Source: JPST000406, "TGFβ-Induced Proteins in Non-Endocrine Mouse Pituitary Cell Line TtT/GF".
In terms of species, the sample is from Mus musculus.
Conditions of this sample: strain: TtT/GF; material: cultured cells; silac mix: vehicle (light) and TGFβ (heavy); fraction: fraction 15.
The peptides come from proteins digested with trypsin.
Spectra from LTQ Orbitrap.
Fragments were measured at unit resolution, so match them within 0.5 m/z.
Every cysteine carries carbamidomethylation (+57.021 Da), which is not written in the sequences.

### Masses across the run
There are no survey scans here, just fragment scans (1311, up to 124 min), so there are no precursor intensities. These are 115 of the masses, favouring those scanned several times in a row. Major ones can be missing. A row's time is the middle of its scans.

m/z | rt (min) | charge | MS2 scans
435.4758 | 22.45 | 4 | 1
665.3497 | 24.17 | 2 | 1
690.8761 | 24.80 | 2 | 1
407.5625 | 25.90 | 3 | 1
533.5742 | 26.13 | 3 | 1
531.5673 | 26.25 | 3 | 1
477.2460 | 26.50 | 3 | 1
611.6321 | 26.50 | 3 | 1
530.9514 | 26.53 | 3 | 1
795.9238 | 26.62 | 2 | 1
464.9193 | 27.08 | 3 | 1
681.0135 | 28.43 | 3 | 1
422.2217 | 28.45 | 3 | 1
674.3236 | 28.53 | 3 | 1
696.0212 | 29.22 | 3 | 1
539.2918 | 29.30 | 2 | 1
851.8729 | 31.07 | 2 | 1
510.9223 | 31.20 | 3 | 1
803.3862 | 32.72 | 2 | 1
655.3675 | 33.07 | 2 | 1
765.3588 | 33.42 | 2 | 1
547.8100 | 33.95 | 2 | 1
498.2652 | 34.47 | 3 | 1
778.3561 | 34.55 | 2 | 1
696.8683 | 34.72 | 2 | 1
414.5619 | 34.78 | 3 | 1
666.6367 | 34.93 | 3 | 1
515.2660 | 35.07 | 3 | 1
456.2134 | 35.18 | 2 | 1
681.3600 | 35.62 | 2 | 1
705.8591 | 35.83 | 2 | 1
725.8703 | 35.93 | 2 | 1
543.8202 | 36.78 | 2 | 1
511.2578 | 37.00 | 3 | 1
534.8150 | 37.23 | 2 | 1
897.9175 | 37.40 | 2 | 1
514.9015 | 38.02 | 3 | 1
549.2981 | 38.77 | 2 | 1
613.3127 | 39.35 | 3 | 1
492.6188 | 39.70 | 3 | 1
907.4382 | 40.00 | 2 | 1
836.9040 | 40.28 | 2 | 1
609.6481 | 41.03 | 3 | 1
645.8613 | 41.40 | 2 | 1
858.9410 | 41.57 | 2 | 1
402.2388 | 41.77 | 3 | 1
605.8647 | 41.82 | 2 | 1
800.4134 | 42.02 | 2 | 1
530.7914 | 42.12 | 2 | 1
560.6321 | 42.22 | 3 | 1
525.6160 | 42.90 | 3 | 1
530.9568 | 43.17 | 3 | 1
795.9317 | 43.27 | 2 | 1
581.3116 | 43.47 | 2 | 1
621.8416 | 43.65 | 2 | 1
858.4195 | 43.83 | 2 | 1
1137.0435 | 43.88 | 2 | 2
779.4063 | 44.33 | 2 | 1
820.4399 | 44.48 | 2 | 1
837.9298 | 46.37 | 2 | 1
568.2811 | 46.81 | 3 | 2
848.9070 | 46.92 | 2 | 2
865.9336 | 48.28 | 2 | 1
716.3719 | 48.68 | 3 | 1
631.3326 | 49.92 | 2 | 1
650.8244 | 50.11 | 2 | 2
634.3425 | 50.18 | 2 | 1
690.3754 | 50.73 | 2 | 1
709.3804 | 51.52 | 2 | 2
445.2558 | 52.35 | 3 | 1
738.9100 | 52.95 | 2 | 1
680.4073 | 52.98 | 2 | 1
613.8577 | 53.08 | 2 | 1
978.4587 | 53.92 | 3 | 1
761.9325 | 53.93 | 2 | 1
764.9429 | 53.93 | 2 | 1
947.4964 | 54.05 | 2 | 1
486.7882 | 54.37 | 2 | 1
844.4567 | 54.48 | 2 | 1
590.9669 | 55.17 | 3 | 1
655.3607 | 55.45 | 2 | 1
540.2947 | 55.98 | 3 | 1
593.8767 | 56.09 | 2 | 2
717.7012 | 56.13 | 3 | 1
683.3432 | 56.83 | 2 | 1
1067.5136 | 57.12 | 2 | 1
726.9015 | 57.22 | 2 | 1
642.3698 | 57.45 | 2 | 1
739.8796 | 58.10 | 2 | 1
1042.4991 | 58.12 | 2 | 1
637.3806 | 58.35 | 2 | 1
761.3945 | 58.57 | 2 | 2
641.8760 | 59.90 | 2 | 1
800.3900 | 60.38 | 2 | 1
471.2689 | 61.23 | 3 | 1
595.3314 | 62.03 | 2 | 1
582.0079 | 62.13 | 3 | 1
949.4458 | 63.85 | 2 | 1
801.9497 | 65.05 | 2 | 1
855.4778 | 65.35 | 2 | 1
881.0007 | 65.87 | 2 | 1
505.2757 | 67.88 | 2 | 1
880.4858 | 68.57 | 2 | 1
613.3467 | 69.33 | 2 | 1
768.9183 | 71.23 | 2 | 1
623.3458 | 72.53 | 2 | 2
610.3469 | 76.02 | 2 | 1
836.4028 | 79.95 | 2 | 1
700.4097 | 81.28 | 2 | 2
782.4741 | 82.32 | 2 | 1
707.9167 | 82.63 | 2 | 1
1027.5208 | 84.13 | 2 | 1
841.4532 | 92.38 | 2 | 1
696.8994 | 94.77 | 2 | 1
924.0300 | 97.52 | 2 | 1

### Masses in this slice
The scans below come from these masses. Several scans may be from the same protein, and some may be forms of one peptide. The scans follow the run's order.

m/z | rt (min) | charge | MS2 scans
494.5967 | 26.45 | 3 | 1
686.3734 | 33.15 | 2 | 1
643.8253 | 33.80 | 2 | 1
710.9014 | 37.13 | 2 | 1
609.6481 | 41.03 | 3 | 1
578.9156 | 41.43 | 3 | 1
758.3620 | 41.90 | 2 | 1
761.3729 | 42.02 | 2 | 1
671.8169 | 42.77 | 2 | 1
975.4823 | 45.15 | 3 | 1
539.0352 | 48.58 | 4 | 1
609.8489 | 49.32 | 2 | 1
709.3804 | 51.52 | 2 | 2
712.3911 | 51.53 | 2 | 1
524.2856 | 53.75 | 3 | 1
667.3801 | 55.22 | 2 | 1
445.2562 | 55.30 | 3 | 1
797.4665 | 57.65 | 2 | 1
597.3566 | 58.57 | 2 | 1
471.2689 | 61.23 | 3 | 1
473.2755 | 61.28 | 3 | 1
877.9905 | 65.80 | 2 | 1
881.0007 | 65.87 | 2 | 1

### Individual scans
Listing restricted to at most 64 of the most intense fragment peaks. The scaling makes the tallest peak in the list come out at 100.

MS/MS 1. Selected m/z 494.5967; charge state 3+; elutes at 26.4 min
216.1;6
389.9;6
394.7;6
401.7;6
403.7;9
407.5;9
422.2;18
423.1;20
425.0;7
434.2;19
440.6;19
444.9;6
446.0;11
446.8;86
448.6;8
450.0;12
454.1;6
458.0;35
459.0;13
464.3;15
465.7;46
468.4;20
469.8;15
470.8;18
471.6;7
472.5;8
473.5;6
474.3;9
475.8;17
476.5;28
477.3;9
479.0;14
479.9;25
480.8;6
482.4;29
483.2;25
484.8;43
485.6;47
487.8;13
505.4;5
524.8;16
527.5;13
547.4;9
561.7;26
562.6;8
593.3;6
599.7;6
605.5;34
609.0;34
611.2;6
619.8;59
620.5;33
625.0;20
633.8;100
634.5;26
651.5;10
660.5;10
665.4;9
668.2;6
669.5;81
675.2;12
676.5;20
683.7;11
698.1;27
Explained peaks: {"216.1": "b3", "403.7": "b9(2+)", "407.5": "y7(2+)", "434.2": "y4", "446.8": "y13(3+)", "458.0": "y8(2+)", "465.7": "y14(3+)", "468.4": "b10(2+)", "524.8": "b11(2+)", "547.4": "y5", "605.5": "y11(2+)", "609.0": "b13(2+)", "633.8": "y12(2+)", "665.4": "b14(2+)", "669.5": "y13(2+)", "676.5": "y6", "698.1": "y14(2+)"}
Candidates, best first: {"SGAGSHATHELPAIK[+6.0201]": "99%"}
Source protein: Unconventional prefoldin RPB5 interactor (Uri1, Q3TLD5)

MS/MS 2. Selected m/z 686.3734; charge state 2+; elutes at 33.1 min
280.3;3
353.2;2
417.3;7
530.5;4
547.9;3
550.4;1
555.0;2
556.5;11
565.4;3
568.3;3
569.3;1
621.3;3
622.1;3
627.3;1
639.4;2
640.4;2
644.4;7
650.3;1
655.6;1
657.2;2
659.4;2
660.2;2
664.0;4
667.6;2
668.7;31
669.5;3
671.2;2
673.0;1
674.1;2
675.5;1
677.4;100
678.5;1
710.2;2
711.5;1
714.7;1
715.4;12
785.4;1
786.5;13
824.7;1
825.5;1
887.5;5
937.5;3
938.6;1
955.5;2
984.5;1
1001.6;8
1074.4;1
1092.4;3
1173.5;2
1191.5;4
Explained peaks: {"280.3": "y2", "417.3": "y3", "530.5": "y4", "556.5": "y10-H2O(2+)", "565.4": "y10(2+)", "568.3": "b5-H2O", "639.4": "b6-H2O", "644.4": "y5", "677.4": "prec-H2O(2+)", "715.4": "y6", "786.5": "y7", "887.5": "y8", "937.5": "b9-H2O", "938.6": "b9-H2O isotope", "955.5": "b9", "1001.6": "y9", "1092.4": "b10", "1173.5": "b11-H2O", "1191.5": "b11"}
Candidates, best first: {"ELQNTAANLHVR[+6.0201]": "99%"}
Source protein: Secretory carrier-associated membrane protein 2 (Scamp2, Q9ERN0)

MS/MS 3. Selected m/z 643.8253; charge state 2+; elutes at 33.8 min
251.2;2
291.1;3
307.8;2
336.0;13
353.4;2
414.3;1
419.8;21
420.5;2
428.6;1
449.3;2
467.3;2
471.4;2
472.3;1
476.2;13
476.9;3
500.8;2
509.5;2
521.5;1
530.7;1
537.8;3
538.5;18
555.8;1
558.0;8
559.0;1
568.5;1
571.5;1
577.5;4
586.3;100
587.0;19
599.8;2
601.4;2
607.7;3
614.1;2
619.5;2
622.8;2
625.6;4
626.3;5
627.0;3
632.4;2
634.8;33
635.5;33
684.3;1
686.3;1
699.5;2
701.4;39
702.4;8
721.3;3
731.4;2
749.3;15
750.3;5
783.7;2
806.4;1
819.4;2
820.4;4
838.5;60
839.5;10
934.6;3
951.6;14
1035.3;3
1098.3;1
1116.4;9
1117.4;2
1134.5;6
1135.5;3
Explained peaks: {"336.0": "b3", "419.8": "y7(2+)", "449.3": "b4", "476.2": "y8(2+)", "538.5": "y5", "558.0": "y9(2+)", "586.3": "b5", "634.8": "prec-H2O(2+)", "701.4": "y6", "702.4": "y6 isotope", "721.3": "a6", "749.3": "b6", "750.3": "b6 isotope", "820.4": "y7-H2O", "838.5": "y7", "839.5": "y7 isotope", "951.6": "y8", "1035.3": "b9", "1116.4": "b10-H2O", "1134.5": "b10", "1135.5": "b10 isotope"}
Candidates, best first: {"DGYIHYGQTVK[+6.0201]": "99%"}
Source protein: Recombining binding protein suppressor of hairless (Rbpj, P31266)

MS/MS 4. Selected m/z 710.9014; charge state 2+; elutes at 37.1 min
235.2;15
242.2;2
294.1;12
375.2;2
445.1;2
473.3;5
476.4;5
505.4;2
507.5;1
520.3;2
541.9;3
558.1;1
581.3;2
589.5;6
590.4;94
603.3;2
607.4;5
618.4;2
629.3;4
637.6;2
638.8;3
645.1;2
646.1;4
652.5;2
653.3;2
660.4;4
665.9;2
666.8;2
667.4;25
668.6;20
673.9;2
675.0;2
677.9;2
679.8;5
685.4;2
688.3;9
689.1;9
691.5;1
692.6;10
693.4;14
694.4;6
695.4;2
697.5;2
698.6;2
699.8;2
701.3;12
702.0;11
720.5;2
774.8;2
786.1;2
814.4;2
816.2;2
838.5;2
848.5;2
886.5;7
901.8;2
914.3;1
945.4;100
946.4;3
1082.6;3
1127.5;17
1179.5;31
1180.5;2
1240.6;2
Explained peaks: {"242.2": "b2", "294.1": "y2", "473.3": "y8(2+)", "520.3": "y4", "541.9": "y9(2+)", "581.3": "y10-H2O(2+)", "590.4": "y10(2+)", "701.3": "b6", "702.0": "prec-H2O(2+)", "720.5": "y6", "814.4": "b7", "945.4": "y8", "946.4": "y8 isotope", "1082.6": "y9", "1127.5": "b10", "1179.5": "y10", "1180.5": "y10 isotope", "1240.6": "b11"}
Candidates, best first: {"LQPHPQLSPEIR[+6.0201]": "99%"}
Source protein: Bystin (Bysl, O54825)

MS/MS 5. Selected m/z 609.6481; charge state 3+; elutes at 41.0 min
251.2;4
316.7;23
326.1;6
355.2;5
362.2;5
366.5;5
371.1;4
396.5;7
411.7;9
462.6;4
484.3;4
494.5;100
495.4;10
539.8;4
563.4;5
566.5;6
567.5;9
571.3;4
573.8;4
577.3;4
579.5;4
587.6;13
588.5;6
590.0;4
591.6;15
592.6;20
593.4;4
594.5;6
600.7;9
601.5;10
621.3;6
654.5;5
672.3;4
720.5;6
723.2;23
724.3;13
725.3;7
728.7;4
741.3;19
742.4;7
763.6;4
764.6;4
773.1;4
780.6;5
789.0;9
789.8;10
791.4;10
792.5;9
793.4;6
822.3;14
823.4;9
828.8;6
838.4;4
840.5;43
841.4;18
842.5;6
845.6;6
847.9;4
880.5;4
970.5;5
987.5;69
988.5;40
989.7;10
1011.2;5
Explained peaks: {"251.2": "b2", "411.7": "b8-H2O(2+)", "484.3": "y4", "494.5": "y9(2+)", "587.6": "y11(2+)", "621.3": "y5", "672.3": "b13(2+)", "720.5": "y6", "723.2": "b7-H2O or b14(2+)", "741.3": "b7", "742.4": "b7 isotope", "789.0": "y15(2+)", "791.4": "y7", "822.3": "b8-H2O", "823.4": "b8-H2O isotope", "840.5": "b8", "841.4": "b8 isotope", "845.6": "y16(2+)", "987.5": "y9", "988.5": "y9 isotope"}
Candidates, best first: {"HLEGGCSVPVAVHTVMK[+6.0201]": "99%"}
Source protein: Porphobilinogen deaminase (Hmbs, P22907)

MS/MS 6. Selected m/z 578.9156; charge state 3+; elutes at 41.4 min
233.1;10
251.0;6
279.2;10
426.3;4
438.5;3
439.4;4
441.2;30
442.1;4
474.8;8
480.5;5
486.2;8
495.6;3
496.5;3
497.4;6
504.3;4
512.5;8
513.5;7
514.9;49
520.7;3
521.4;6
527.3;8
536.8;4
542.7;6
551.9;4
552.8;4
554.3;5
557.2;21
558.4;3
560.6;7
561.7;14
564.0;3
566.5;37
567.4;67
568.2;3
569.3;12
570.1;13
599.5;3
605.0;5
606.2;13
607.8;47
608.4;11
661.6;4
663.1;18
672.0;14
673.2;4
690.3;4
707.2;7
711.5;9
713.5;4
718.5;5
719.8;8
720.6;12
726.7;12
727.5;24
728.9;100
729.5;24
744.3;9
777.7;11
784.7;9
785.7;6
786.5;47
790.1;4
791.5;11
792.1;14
Explained peaks: {"279.2": "b2", "426.3": "y4", "441.2": "y8(2+)", "514.9": "y9(2+)", "527.3": "y5", "607.8": "y10(2+)", "672.0": "y11(2+)", "707.2": "b5", "728.9": "y12(2+)", "744.3": "y7", "786.5": "y13(2+)"}
Candidates, best first: {"YDNQWFHGCTSTGR[+6.0201]": "99%"}
Source protein: C-type mannose receptor 2 (Mrc2, Q64449)

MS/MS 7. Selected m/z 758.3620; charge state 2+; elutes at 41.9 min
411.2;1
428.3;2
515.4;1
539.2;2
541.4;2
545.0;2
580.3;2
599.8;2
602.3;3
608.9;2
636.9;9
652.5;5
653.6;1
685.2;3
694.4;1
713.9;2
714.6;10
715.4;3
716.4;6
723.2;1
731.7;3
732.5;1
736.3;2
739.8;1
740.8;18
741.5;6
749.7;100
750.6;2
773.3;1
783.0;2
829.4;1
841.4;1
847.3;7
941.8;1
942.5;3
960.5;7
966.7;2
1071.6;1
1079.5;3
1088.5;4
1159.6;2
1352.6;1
Explained peaks: {"602.3": "y6", "636.9": "y12(2+)", "652.5": "b6-NH3", "653.6": "b6-NH3 isotope", "716.4": "y7", "749.7": "prec-H2O(2+)", "847.3": "y8", "942.5": "y9-H2O", "960.5": "y9", "1159.6": "y11"}
Candidates, best first: {"QDLAQLMNSSGSHK": "99%"}
Source protein: COP9 signalosome complex subunit 4 (Cops4, O88544)

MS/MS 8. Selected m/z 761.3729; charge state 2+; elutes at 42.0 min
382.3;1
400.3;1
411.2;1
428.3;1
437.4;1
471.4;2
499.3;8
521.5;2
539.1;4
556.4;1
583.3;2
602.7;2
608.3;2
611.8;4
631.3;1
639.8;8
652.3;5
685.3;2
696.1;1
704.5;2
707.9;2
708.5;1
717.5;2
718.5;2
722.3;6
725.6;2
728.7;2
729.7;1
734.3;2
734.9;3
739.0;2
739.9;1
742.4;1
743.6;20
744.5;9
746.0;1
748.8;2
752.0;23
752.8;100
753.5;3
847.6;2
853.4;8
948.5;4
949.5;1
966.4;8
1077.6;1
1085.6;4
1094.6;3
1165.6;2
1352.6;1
Relative to scan 7, this peptide measures about 6.02 Da heavier. Shifted by that mass, divided by the ion's charge: that scan's y6 to 608.3, y7 to 722.3, y8 to 853.4, y9 to 966.4, y12(2+) to 639.8.
Explained peaks: {"521.5": "y5", "608.3": "y6", "639.8": "y12(2+)", "652.3": "b6-NH3", "722.3": "y7", "752.8": "prec-H2O(2+)", "853.4": "y8", "948.5": "y9-H2O", "966.4": "y9", "1094.6": "y10"}
Candidates, best first: {"QDLAQLMNSSGSHK[+6.0201]": "99%"}
Source protein: COP9 signalosome complex subunit 4 (Cops4, O88544)

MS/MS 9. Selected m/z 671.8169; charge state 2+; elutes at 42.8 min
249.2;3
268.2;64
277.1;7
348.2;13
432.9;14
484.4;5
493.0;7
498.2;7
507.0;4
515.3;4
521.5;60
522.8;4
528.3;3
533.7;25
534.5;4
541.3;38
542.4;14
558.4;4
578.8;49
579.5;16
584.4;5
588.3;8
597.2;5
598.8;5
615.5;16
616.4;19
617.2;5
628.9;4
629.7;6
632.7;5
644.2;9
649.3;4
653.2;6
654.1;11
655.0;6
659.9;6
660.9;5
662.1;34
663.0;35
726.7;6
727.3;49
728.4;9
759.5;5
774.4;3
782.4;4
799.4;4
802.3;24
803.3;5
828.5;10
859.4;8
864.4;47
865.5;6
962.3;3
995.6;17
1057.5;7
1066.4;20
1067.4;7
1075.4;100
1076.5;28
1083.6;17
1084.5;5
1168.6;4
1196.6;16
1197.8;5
Explained peaks: {"249.2": "a2", "268.2": "y2", "277.1": "b2", "348.2": "b3", "432.9": "y7(2+)", "498.2": "y8(2+)", "533.7": "y9(2+)", "541.3": "y5", "542.4": "y5 isotope", "588.3": "a5", "615.5": "y10(2+)", "616.4": "b5", "617.2": "b5 isotope", "663.0": "prec-H2O(2+)", "727.3": "y6", "728.4": "y6 isotope", "774.4": "a6", "802.3": "b6", "803.3": "b6 isotope", "859.4": "b7", "864.4": "y7", "865.5": "y7 isotope", "995.6": "y8", "1057.5": "b9-H2O", "1066.4": "y9", "1067.4": "y9 isotope", "1075.4": "b9", "1076.5": "b9 isotope"}
Candidates, best first: {"IYAMHWGTDSR[+6.0201]": "99%"}
Source protein: Guanine nucleotide-binding protein G(I)/G(S)/G(T) subunit beta-2 (Gnb2, P62880) (or a close relative)

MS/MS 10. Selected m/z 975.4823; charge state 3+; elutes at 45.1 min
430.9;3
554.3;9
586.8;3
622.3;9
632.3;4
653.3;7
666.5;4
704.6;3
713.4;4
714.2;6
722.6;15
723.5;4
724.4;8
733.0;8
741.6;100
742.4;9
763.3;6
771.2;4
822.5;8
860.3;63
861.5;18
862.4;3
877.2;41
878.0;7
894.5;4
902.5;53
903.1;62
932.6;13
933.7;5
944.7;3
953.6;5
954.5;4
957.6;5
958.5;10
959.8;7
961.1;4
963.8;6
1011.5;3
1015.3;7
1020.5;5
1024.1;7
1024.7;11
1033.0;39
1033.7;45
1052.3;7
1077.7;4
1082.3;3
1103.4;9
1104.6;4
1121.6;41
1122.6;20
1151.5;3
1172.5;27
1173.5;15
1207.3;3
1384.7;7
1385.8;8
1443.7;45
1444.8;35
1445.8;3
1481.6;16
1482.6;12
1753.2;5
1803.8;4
Explained peaks: {"430.9": "y8(2+)", "586.8": "y11(2+)", "713.4": "b14-H2O(2+)", "722.6": "b14(2+)", "741.6": "y14(2+)", "763.3": "y7", "822.5": "b8", "860.3": "y8", "861.5": "y8 isotope", "877.2": "b17(2+)", "902.5": "y17(2+)", "1020.5": "b10", "1024.1": "b20-H2O(2+)", "1024.7": "b20-NH3(2+)", "1033.0": "b20(2+)", "1103.4": "b11-H2O", "1121.6": "b11", "1122.6": "b11 isotope", "1151.5": "y22(2+)", "1172.5": "y11", "1173.5": "y11 isotope", "1207.3": "b24(2+)", "1443.7": "b14", "1444.8": "b14 isotope", "1481.6": "y14", "1482.6": "y14 isotope", "1803.8": "y17"}
Candidates, best first: {"RPTTPAPTPTTPPQPPDPSQPPPGPMQH": "90%"}
Source protein: E3 ubiquitin-protein ligase PPP1R11 (Ppp1r11, Q8K1L5)

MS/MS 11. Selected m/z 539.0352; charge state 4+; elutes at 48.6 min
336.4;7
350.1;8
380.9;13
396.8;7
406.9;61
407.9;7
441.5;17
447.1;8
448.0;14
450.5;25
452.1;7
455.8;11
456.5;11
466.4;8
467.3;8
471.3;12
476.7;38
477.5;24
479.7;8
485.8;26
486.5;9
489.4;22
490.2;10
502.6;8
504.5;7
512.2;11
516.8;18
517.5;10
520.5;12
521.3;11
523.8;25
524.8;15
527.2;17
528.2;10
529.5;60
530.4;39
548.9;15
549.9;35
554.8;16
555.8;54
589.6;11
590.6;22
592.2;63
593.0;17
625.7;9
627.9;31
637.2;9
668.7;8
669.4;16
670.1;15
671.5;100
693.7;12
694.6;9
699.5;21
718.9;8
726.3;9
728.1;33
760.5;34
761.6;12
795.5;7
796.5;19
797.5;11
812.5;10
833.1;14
Explained peaks: {"396.8": "y7(2+)", "406.9": "b7(2+)", "450.5": "b8(2+)", "471.3": "b4-H2O", "485.8": "b9(2+) or y13(3+)", "489.4": "b4", "490.2": "b4 isotope", "555.8": "y15(3+)", "592.2": "y10(2+)", "627.9": "y11(2+)", "671.5": "y12(2+)", "699.5": "b6", "718.9": "y13-H2O(2+)", "728.1": "y13(2+)", "812.5": "b7", "833.1": "y15(2+)"}
Candidates, best first: {"HHITPLLSAVYEGHVSCVK[+6.0201]": "75%"}
Source protein: Myotrophin (Mtpn, P62774), if the peptide is right

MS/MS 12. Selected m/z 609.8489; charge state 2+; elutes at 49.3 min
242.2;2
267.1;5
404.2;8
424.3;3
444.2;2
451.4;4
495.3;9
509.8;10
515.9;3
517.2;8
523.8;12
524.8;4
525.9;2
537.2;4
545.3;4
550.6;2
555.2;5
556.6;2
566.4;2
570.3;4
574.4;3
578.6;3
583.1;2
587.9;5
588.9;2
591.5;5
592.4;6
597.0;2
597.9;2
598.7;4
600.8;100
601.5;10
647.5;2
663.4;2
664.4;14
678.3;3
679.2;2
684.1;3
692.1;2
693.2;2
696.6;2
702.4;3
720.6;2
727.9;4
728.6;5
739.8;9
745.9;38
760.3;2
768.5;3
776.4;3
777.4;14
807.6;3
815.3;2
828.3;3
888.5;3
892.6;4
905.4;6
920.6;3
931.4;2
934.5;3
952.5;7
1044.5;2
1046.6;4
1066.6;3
Explained peaks: {"267.1": "y2", "404.2": "y3", "424.3": "b4-H2O", "509.8": "y8(2+)", "517.2": "y4", "537.2": "b5-H2O", "545.3": "y9(2+)", "600.8": "prec-H2O(2+)", "601.5": "prec-NH3(2+)", "664.4": "y5", "702.4": "b6", "777.4": "y6", "888.5": "y7-NH3", "905.4": "y7", "934.5": "b8-H2O", "952.5": "b8", "1066.6": "b9"}
Candidates, best first: {"EALQLFIHNK[+6.0201]": "99%"}
Source protein: Procollagen-lysine,2-oxoglutarate 5-dioxygenase 2 (Plod2, Q9R0B9)

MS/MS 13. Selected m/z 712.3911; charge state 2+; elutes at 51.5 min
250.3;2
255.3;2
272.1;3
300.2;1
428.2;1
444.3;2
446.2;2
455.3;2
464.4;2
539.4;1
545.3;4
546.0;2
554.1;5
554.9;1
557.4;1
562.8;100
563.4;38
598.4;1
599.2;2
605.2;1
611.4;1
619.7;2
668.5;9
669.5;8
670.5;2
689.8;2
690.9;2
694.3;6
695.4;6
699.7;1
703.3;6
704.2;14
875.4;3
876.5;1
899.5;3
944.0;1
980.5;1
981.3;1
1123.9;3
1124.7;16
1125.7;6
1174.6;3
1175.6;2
Explained peaks: {"250.3": "y2", "272.1": "a2", "444.3": "y4", "557.4": "y5", "562.8": "y10(2+)", "704.2": "prec-NH3(2+)", "899.5": "y8", "980.5": "b8", "1124.7": "y10", "1125.7": "y10 isotope", "1174.6": "b10", "1175.6": "b10 isotope"}
Candidates, best first: {"WLPQNDLLGHPK[+6.0201]": "50%", "WIPQNDLLGHPK[+6.0201]": "50%"}
I/L variants: identical fragment masses.
Source protein: UDP-glucuronosyltransferase 1A6 (Ugt1a6, Q64435) (or a close relative)

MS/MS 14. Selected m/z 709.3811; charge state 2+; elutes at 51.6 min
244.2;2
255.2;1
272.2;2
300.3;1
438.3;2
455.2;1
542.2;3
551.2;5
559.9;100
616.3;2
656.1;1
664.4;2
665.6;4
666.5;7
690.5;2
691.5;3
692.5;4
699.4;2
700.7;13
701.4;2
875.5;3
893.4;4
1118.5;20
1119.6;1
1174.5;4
Explained peaks: {"272.2": "a2", "438.3": "y4", "551.2": "y5", "559.9": "y10(2+)", "875.5": "y8-H2O", "893.4": "y8", "1118.5": "y10", "1119.6": "y10 isotope", "1174.5": "b10"}
Candidates, best first: {"WLPQNDLLGHPK": "90%", "WIPQNDLLGHPK": "5%"}
I/L variants: identical fragment masses.
Source protein: UDP-glucuronosyltransferase 1A6 (Ugt1a6, Q64435) (or a close relative)

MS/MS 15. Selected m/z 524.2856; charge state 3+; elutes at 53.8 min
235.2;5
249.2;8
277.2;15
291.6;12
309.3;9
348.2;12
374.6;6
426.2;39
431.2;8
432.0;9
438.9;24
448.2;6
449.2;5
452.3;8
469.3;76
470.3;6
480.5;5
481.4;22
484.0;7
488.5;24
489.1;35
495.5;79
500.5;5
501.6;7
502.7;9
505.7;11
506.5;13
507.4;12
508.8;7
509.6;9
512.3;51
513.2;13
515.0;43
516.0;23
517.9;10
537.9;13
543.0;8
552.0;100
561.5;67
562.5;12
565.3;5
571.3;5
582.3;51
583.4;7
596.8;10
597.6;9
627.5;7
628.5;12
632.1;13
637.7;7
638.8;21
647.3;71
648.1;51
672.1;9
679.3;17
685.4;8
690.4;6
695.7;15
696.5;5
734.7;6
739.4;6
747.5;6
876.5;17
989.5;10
Explained peaks: {"235.2": "y3(2+)", "309.3": "y2", "348.2": "y5(2+)", "438.9": "b9(2+)", "452.3": "y3-NH3", "469.3": "y3", "470.3": "y3 isotope", "495.5": "b10(2+)", "506.5": "b5", "543.0": "b11-H2O(2+)", "552.0": "b11(2+)", "565.3": "y4-NH3", "582.3": "y4", "583.4": "y4 isotope", "632.1": "b12(2+)", "690.4": "b7", "695.7": "b13(2+) or y5", "747.5": "b8", "876.5": "b9", "989.5": "b10"}
Candidates, best first: {"LAHPSLAGELLCQR[+6.0201]": "99%"}
Source protein: Epididymis-specific alpha-mannosidase (Man2b2, O54782)

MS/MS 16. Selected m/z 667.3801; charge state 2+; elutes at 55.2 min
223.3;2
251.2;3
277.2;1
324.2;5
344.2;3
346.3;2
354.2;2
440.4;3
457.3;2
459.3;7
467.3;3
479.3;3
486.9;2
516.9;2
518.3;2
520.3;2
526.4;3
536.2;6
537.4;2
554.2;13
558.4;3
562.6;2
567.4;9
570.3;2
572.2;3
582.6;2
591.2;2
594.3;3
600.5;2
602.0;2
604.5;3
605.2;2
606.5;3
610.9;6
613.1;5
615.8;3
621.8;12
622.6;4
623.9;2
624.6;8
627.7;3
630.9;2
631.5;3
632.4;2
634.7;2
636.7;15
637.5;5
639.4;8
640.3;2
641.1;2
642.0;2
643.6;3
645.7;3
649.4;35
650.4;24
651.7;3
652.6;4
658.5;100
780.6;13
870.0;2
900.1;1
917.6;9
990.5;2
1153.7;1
Explained peaks: {"344.2": "y2", "440.4": "y3-NH3", "536.2": "b5-H2O", "554.2": "b5", "567.4": "y9(2+)", "570.3": "y4", "610.9": "y10(2+)", "639.4": "a6", "649.4": "b6-H2O", "658.5": "prec-H2O(2+)", "780.6": "y6", "917.6": "y7", "990.5": "b9"}
Candidates, best first: {"LSTDHIPILYR[+6.0201]": "99%"}
Source protein: Glutamine--fructose-6-phosphate aminotransferase [isomerizing] 1 (Gfpt1, P47856)

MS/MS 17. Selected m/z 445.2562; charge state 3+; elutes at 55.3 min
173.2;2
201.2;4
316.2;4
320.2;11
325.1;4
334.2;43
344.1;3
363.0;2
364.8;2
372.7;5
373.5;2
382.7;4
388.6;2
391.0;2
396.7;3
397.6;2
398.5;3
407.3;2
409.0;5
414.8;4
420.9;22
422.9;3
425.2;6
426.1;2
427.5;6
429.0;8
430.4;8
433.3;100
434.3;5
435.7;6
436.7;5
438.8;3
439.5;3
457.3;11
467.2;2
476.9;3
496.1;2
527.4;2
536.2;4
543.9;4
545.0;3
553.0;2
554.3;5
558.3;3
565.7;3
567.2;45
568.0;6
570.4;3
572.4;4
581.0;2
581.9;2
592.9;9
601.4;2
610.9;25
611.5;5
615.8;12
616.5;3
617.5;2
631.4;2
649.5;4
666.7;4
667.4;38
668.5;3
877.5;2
Same neutral mass as scan 16, at another charge and at about the same time. Recurring here: that scan's b5, y2, y4, y9(2+) and y10(2+).
Explained peaks: {"201.2": "b2", "334.2": "y5(2+) or b6(2+)", "344.1": "y2", "391.0": "y6(2+)", "430.4": "b8-H2O(2+)", "457.3": "y3", "554.3": "b5", "567.2": "y9(2+)", "570.4": "y4", "610.9": "y10(2+)", "667.4": "y5 or b6", "877.5": "b8"}
Candidates, best first: {"LSTDHIPILYR[+6.0201]": "99%"}
Source protein: Glutamine--fructose-6-phosphate aminotransferase [isomerizing] 1 (Gfpt1, P47856)

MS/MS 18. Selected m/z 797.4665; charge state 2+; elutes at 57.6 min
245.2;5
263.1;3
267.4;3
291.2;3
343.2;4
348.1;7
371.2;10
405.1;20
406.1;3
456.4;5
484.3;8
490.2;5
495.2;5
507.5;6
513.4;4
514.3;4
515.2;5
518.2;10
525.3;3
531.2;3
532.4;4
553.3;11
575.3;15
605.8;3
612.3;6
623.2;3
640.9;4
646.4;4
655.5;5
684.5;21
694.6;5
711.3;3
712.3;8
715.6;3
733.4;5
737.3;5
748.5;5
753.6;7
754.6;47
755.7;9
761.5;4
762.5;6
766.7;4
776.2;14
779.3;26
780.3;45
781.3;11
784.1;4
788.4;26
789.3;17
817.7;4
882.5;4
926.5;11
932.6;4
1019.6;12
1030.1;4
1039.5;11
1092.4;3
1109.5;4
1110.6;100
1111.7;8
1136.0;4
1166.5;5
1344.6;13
Explained peaks: {"343.2": "a4", "371.2": "b4", "456.4": "a5", "484.3": "b5", "553.3": "a6", "575.3": "y5", "612.3": "y11(2+)", "640.9": "y12(2+)", "684.5": "y13(2+)", "712.3": "y6", "788.4": "prec-H2O(2+)", "882.5": "b9", "926.5": "y8", "1019.6": "b10", "1110.6": "y10", "1111.7": "y10 isotope", "1344.6": "b13"}
Candidates, best first: {"LISGLPSLTHPVEPK[+6.0201]": "99%"}
Source protein: N-alpha-acetyltransferase 25, NatB auxiliary subunit (Naa25, Q8BWZ3)

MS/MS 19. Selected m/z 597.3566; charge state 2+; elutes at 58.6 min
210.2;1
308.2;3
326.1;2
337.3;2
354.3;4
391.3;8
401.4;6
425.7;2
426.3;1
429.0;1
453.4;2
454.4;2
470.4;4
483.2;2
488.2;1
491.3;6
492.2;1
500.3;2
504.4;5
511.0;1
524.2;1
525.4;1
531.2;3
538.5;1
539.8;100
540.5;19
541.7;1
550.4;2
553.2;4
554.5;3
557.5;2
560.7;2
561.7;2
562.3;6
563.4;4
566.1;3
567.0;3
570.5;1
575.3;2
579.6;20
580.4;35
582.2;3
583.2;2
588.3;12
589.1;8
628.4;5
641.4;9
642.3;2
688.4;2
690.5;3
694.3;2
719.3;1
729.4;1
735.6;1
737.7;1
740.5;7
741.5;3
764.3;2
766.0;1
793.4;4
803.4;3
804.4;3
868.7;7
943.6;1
Explained peaks: {"308.2": "b3-H2O", "326.1": "b3", "391.3": "y3", "504.4": "y4", "539.8": "y9(2+)", "553.2": "b5", "588.3": "prec-H2O(2+)", "641.4": "y5", "642.3": "y5 isotope", "690.5": "b6", "740.5": "y6", "741.5": "y6 isotope", "803.4": "b7", "868.7": "y7"}
Candidates, best first: {"DPLQVHLPLR[+6.0201]": "99%"}
Source protein: Calcium uniporter protein, mitochondrial (Mcu, Q3UMR5)

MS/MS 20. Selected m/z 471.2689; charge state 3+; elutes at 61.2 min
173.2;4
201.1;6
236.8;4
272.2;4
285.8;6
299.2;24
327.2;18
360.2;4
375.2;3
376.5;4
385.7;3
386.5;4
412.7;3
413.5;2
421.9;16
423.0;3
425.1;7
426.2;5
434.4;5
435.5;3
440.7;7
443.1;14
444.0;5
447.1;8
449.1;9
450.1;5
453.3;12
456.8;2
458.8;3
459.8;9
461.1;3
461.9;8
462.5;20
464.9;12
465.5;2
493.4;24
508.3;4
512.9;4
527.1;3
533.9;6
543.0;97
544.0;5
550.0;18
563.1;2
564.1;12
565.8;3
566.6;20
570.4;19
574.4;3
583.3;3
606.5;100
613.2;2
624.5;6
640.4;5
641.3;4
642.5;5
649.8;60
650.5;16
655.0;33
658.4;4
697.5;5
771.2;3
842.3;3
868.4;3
Explained peaks: {"173.2": "a2", "201.1": "b2", "360.2": "y3", "421.9": "b7(2+)", "493.4": "y8(2+)", "550.0": "y9(2+)", "570.4": "y5", "606.5": "y10(2+)", "649.8": "y11(2+)", "842.3": "b7"}
Candidates, best first: {"LSLLHYDPIVNK": "99%"}
Source protein: Large ribosomal subunit protein bL33m (Mrpl33, Q9CQP0)

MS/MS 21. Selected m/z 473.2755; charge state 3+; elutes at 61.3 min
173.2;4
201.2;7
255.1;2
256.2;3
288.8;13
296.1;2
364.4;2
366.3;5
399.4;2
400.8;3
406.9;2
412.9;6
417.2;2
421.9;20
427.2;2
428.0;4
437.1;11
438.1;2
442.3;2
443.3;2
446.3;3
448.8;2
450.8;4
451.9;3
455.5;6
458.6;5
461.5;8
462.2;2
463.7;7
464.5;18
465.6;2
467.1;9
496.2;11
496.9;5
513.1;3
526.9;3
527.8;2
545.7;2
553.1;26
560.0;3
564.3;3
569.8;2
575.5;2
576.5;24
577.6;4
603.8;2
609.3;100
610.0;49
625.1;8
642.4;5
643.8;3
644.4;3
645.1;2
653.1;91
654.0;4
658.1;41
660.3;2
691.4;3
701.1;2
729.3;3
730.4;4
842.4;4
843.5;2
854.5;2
Against scan 20, this peptide measures about 6.02 Da heavier. Recurring here: that scan's b2, b7 and b7(2+). Shifted by that mass, divided by the ion's charge: that scan's y3 to 366.3, y5 to 576.5, y8(2+) to 496.2, y9(2+) to 553.1, y10(2+) to 609.3.
Explained peaks: {"173.2": "a2", "201.2": "b2", "288.8": "y5(2+)", "364.4": "b6(2+)", "366.3": "y3", "421.9": "b7(2+)", "428.0": "y7(2+)", "496.2": "y8(2+)", "526.9": "b9(2+)", "553.1": "y9(2+)", "564.3": "b5", "576.5": "y5", "577.6": "y5 isotope", "609.3": "y10(2+)", "653.1": "y11(2+)", "691.4": "y6", "842.4": "b7", "843.5": "b7 isotope", "854.5": "y7"}
Candidates, best first: {"LSLLHYDPIVNK[+6.0201]": "99%"}
Source protein: Large ribosomal subunit protein bL33m (Mrpl33, Q9CQP0)

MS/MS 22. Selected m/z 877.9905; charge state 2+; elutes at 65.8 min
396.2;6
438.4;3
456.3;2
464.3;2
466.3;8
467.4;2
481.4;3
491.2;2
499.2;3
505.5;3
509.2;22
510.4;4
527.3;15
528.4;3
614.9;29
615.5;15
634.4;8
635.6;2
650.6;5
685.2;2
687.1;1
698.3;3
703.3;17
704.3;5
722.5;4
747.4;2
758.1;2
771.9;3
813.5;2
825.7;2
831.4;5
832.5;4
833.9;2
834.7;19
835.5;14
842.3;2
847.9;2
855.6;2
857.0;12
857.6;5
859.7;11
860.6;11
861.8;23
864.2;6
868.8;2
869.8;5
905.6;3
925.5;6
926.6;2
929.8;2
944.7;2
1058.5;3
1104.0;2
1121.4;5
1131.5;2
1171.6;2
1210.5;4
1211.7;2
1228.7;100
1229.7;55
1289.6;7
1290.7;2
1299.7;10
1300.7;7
Explained peaks: {"456.3": "b5", "466.3": "y4", "467.4": "y4 isotope", "499.2": "a6", "509.2": "b6-H2O", "527.3": "b6", "528.4": "b6 isotope", "614.9": "y12(2+)", "634.4": "y6", "635.6": "y6 isotope", "703.3": "b8-H2O", "747.4": "y7", "831.4": "y8-NH3", "905.6": "y9", "1131.5": "y11", "1228.7": "y12", "1229.7": "y12 isotope", "1289.6": "b14", "1290.7": "b14 isotope", "1299.7": "y13", "1300.7": "y13 isotope"}
Candidates, best first: {"AGLTLAPPEGTLPAPPPR": "99%"}
Source protein: V-type proton ATPase subunit a (Tcirg1, Q91W06)

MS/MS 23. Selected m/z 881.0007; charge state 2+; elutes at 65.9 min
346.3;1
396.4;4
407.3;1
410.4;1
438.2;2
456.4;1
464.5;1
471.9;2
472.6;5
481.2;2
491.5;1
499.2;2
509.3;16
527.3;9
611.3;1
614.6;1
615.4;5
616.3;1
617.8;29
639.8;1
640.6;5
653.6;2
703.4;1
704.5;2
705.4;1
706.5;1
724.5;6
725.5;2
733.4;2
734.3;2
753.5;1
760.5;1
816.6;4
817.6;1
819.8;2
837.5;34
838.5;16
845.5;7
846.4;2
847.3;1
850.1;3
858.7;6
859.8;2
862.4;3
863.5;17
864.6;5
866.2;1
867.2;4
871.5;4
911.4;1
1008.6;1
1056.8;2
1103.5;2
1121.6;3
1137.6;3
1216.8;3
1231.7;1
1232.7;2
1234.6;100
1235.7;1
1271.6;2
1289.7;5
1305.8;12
Compared with scan 22, this peptide measures about 6.02 Da heavier. Shared peaks include scan 22's b6 and b14. Moved by the same mass, divided by the ion's charge: scan 22's y6 to 640.6, y11 to 1137.6, y12 to 1234.6, y12(2+) to 617.8, y13 to 1305.8.
Explained peaks: {"438.2": "b5-H2O", "509.3": "b6-H2O", "527.3": "b6", "617.8": "y12(2+)", "640.6": "y6", "837.5": "y8-NH3", "838.5": "y8-NH3 isotope", "845.5": "y17(2+)", "1103.5": "b12-H2O", "1121.6": "b12", "1137.6": "y11", "1216.8": "y12-H2O", "1234.6": "y12", "1235.7": "y12 isotope", "1289.7": "b14", "1305.8": "y13"}
Candidates, best first: {"AGLTLAPPEGTLPAPPPR[+6.0201]": "99%"}
Source protein: V-type proton ATPase subunit a (Tcirg1, Q91W06)

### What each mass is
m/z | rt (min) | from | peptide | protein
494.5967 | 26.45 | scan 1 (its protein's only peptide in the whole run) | SGAGSHATHELPAIK[+6.0201] | Uri1 (rests on one peptide)
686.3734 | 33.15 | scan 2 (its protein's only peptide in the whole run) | ELQNTAANLHVR[+6.0201] | Scamp2 (rests on one peptide)
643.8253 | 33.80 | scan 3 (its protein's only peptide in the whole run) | DGYIHYGQTVK[+6.0201] | Rbpj (rests on one peptide)
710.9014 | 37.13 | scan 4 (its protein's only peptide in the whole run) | LQPHPQLSPEIR[+6.0201] | Bysl (rests on one peptide)
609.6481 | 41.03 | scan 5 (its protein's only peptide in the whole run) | HLEGGCSVPVAVHTVMK[+6.0201] | Hmbs (rests on one peptide)
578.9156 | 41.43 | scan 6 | YDNQWFHGCTSTGR[+6.0201] | Mrc2
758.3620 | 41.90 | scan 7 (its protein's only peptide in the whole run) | QDLAQLMNSSGSHK | Cops4 (rests on one peptide)
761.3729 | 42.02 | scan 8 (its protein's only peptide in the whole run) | QDLAQLMNSSGSHK[+6.0201] | Cops4 (rests on one peptide)
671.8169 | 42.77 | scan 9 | IYAMHWGTDSR[+6.0201] | Gnb2 (or a close relative)
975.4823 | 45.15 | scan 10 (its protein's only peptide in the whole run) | RPTTPAPTPTTPPQPPDPSQPPPGPMQH | Ppp1r11 (rests on one peptide)
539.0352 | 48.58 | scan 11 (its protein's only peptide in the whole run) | HHITPLLSAVYEGHVSCVK[+6.0201] (uncertain) | Mtpn, if the peptide is right (rests on one peptide)
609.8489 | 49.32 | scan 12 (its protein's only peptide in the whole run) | EALQLFIHNK[+6.0201] | Plod2 (rests on one peptide)
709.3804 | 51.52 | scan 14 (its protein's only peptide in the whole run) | WLPQNDLLGHPK | Ugt1a6 (or a close relative) (rests on one peptide)
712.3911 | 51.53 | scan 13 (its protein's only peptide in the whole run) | WLPQNDLLGHPK[+6.0201] (I or L uncertain) | Ugt1a6 (or a close relative) (rests on one peptide)
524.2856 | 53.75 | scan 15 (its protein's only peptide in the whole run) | LAHPSLAGELLCQR[+6.0201] | Man2b2 (rests on one peptide)
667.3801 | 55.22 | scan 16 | LSTDHIPILYR[+6.0201] | Gfpt1
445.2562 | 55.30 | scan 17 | LSTDHIPILYR[+6.0201] | Gfpt1
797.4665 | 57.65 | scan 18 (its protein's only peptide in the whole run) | LISGLPSLTHPVEPK[+6.0201] | Naa25 (rests on one peptide)
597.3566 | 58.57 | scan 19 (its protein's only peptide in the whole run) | DPLQVHLPLR[+6.0201] | Mcu (rests on one peptide)
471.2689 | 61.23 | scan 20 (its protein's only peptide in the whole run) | LSLLHYDPIVNK | Mrpl33 (rests on one peptide)
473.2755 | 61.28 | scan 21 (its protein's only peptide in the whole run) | LSLLHYDPIVNK[+6.0201] | Mrpl33 (rests on one peptide)
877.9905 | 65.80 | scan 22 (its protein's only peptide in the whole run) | AGLTLAPPEGTLPAPPPR | Tcirg1 (rests on one peptide)
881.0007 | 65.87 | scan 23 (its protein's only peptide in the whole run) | AGLTLAPPEGTLPAPPPR[+6.0201] | Tcirg1 (rests on one peptide)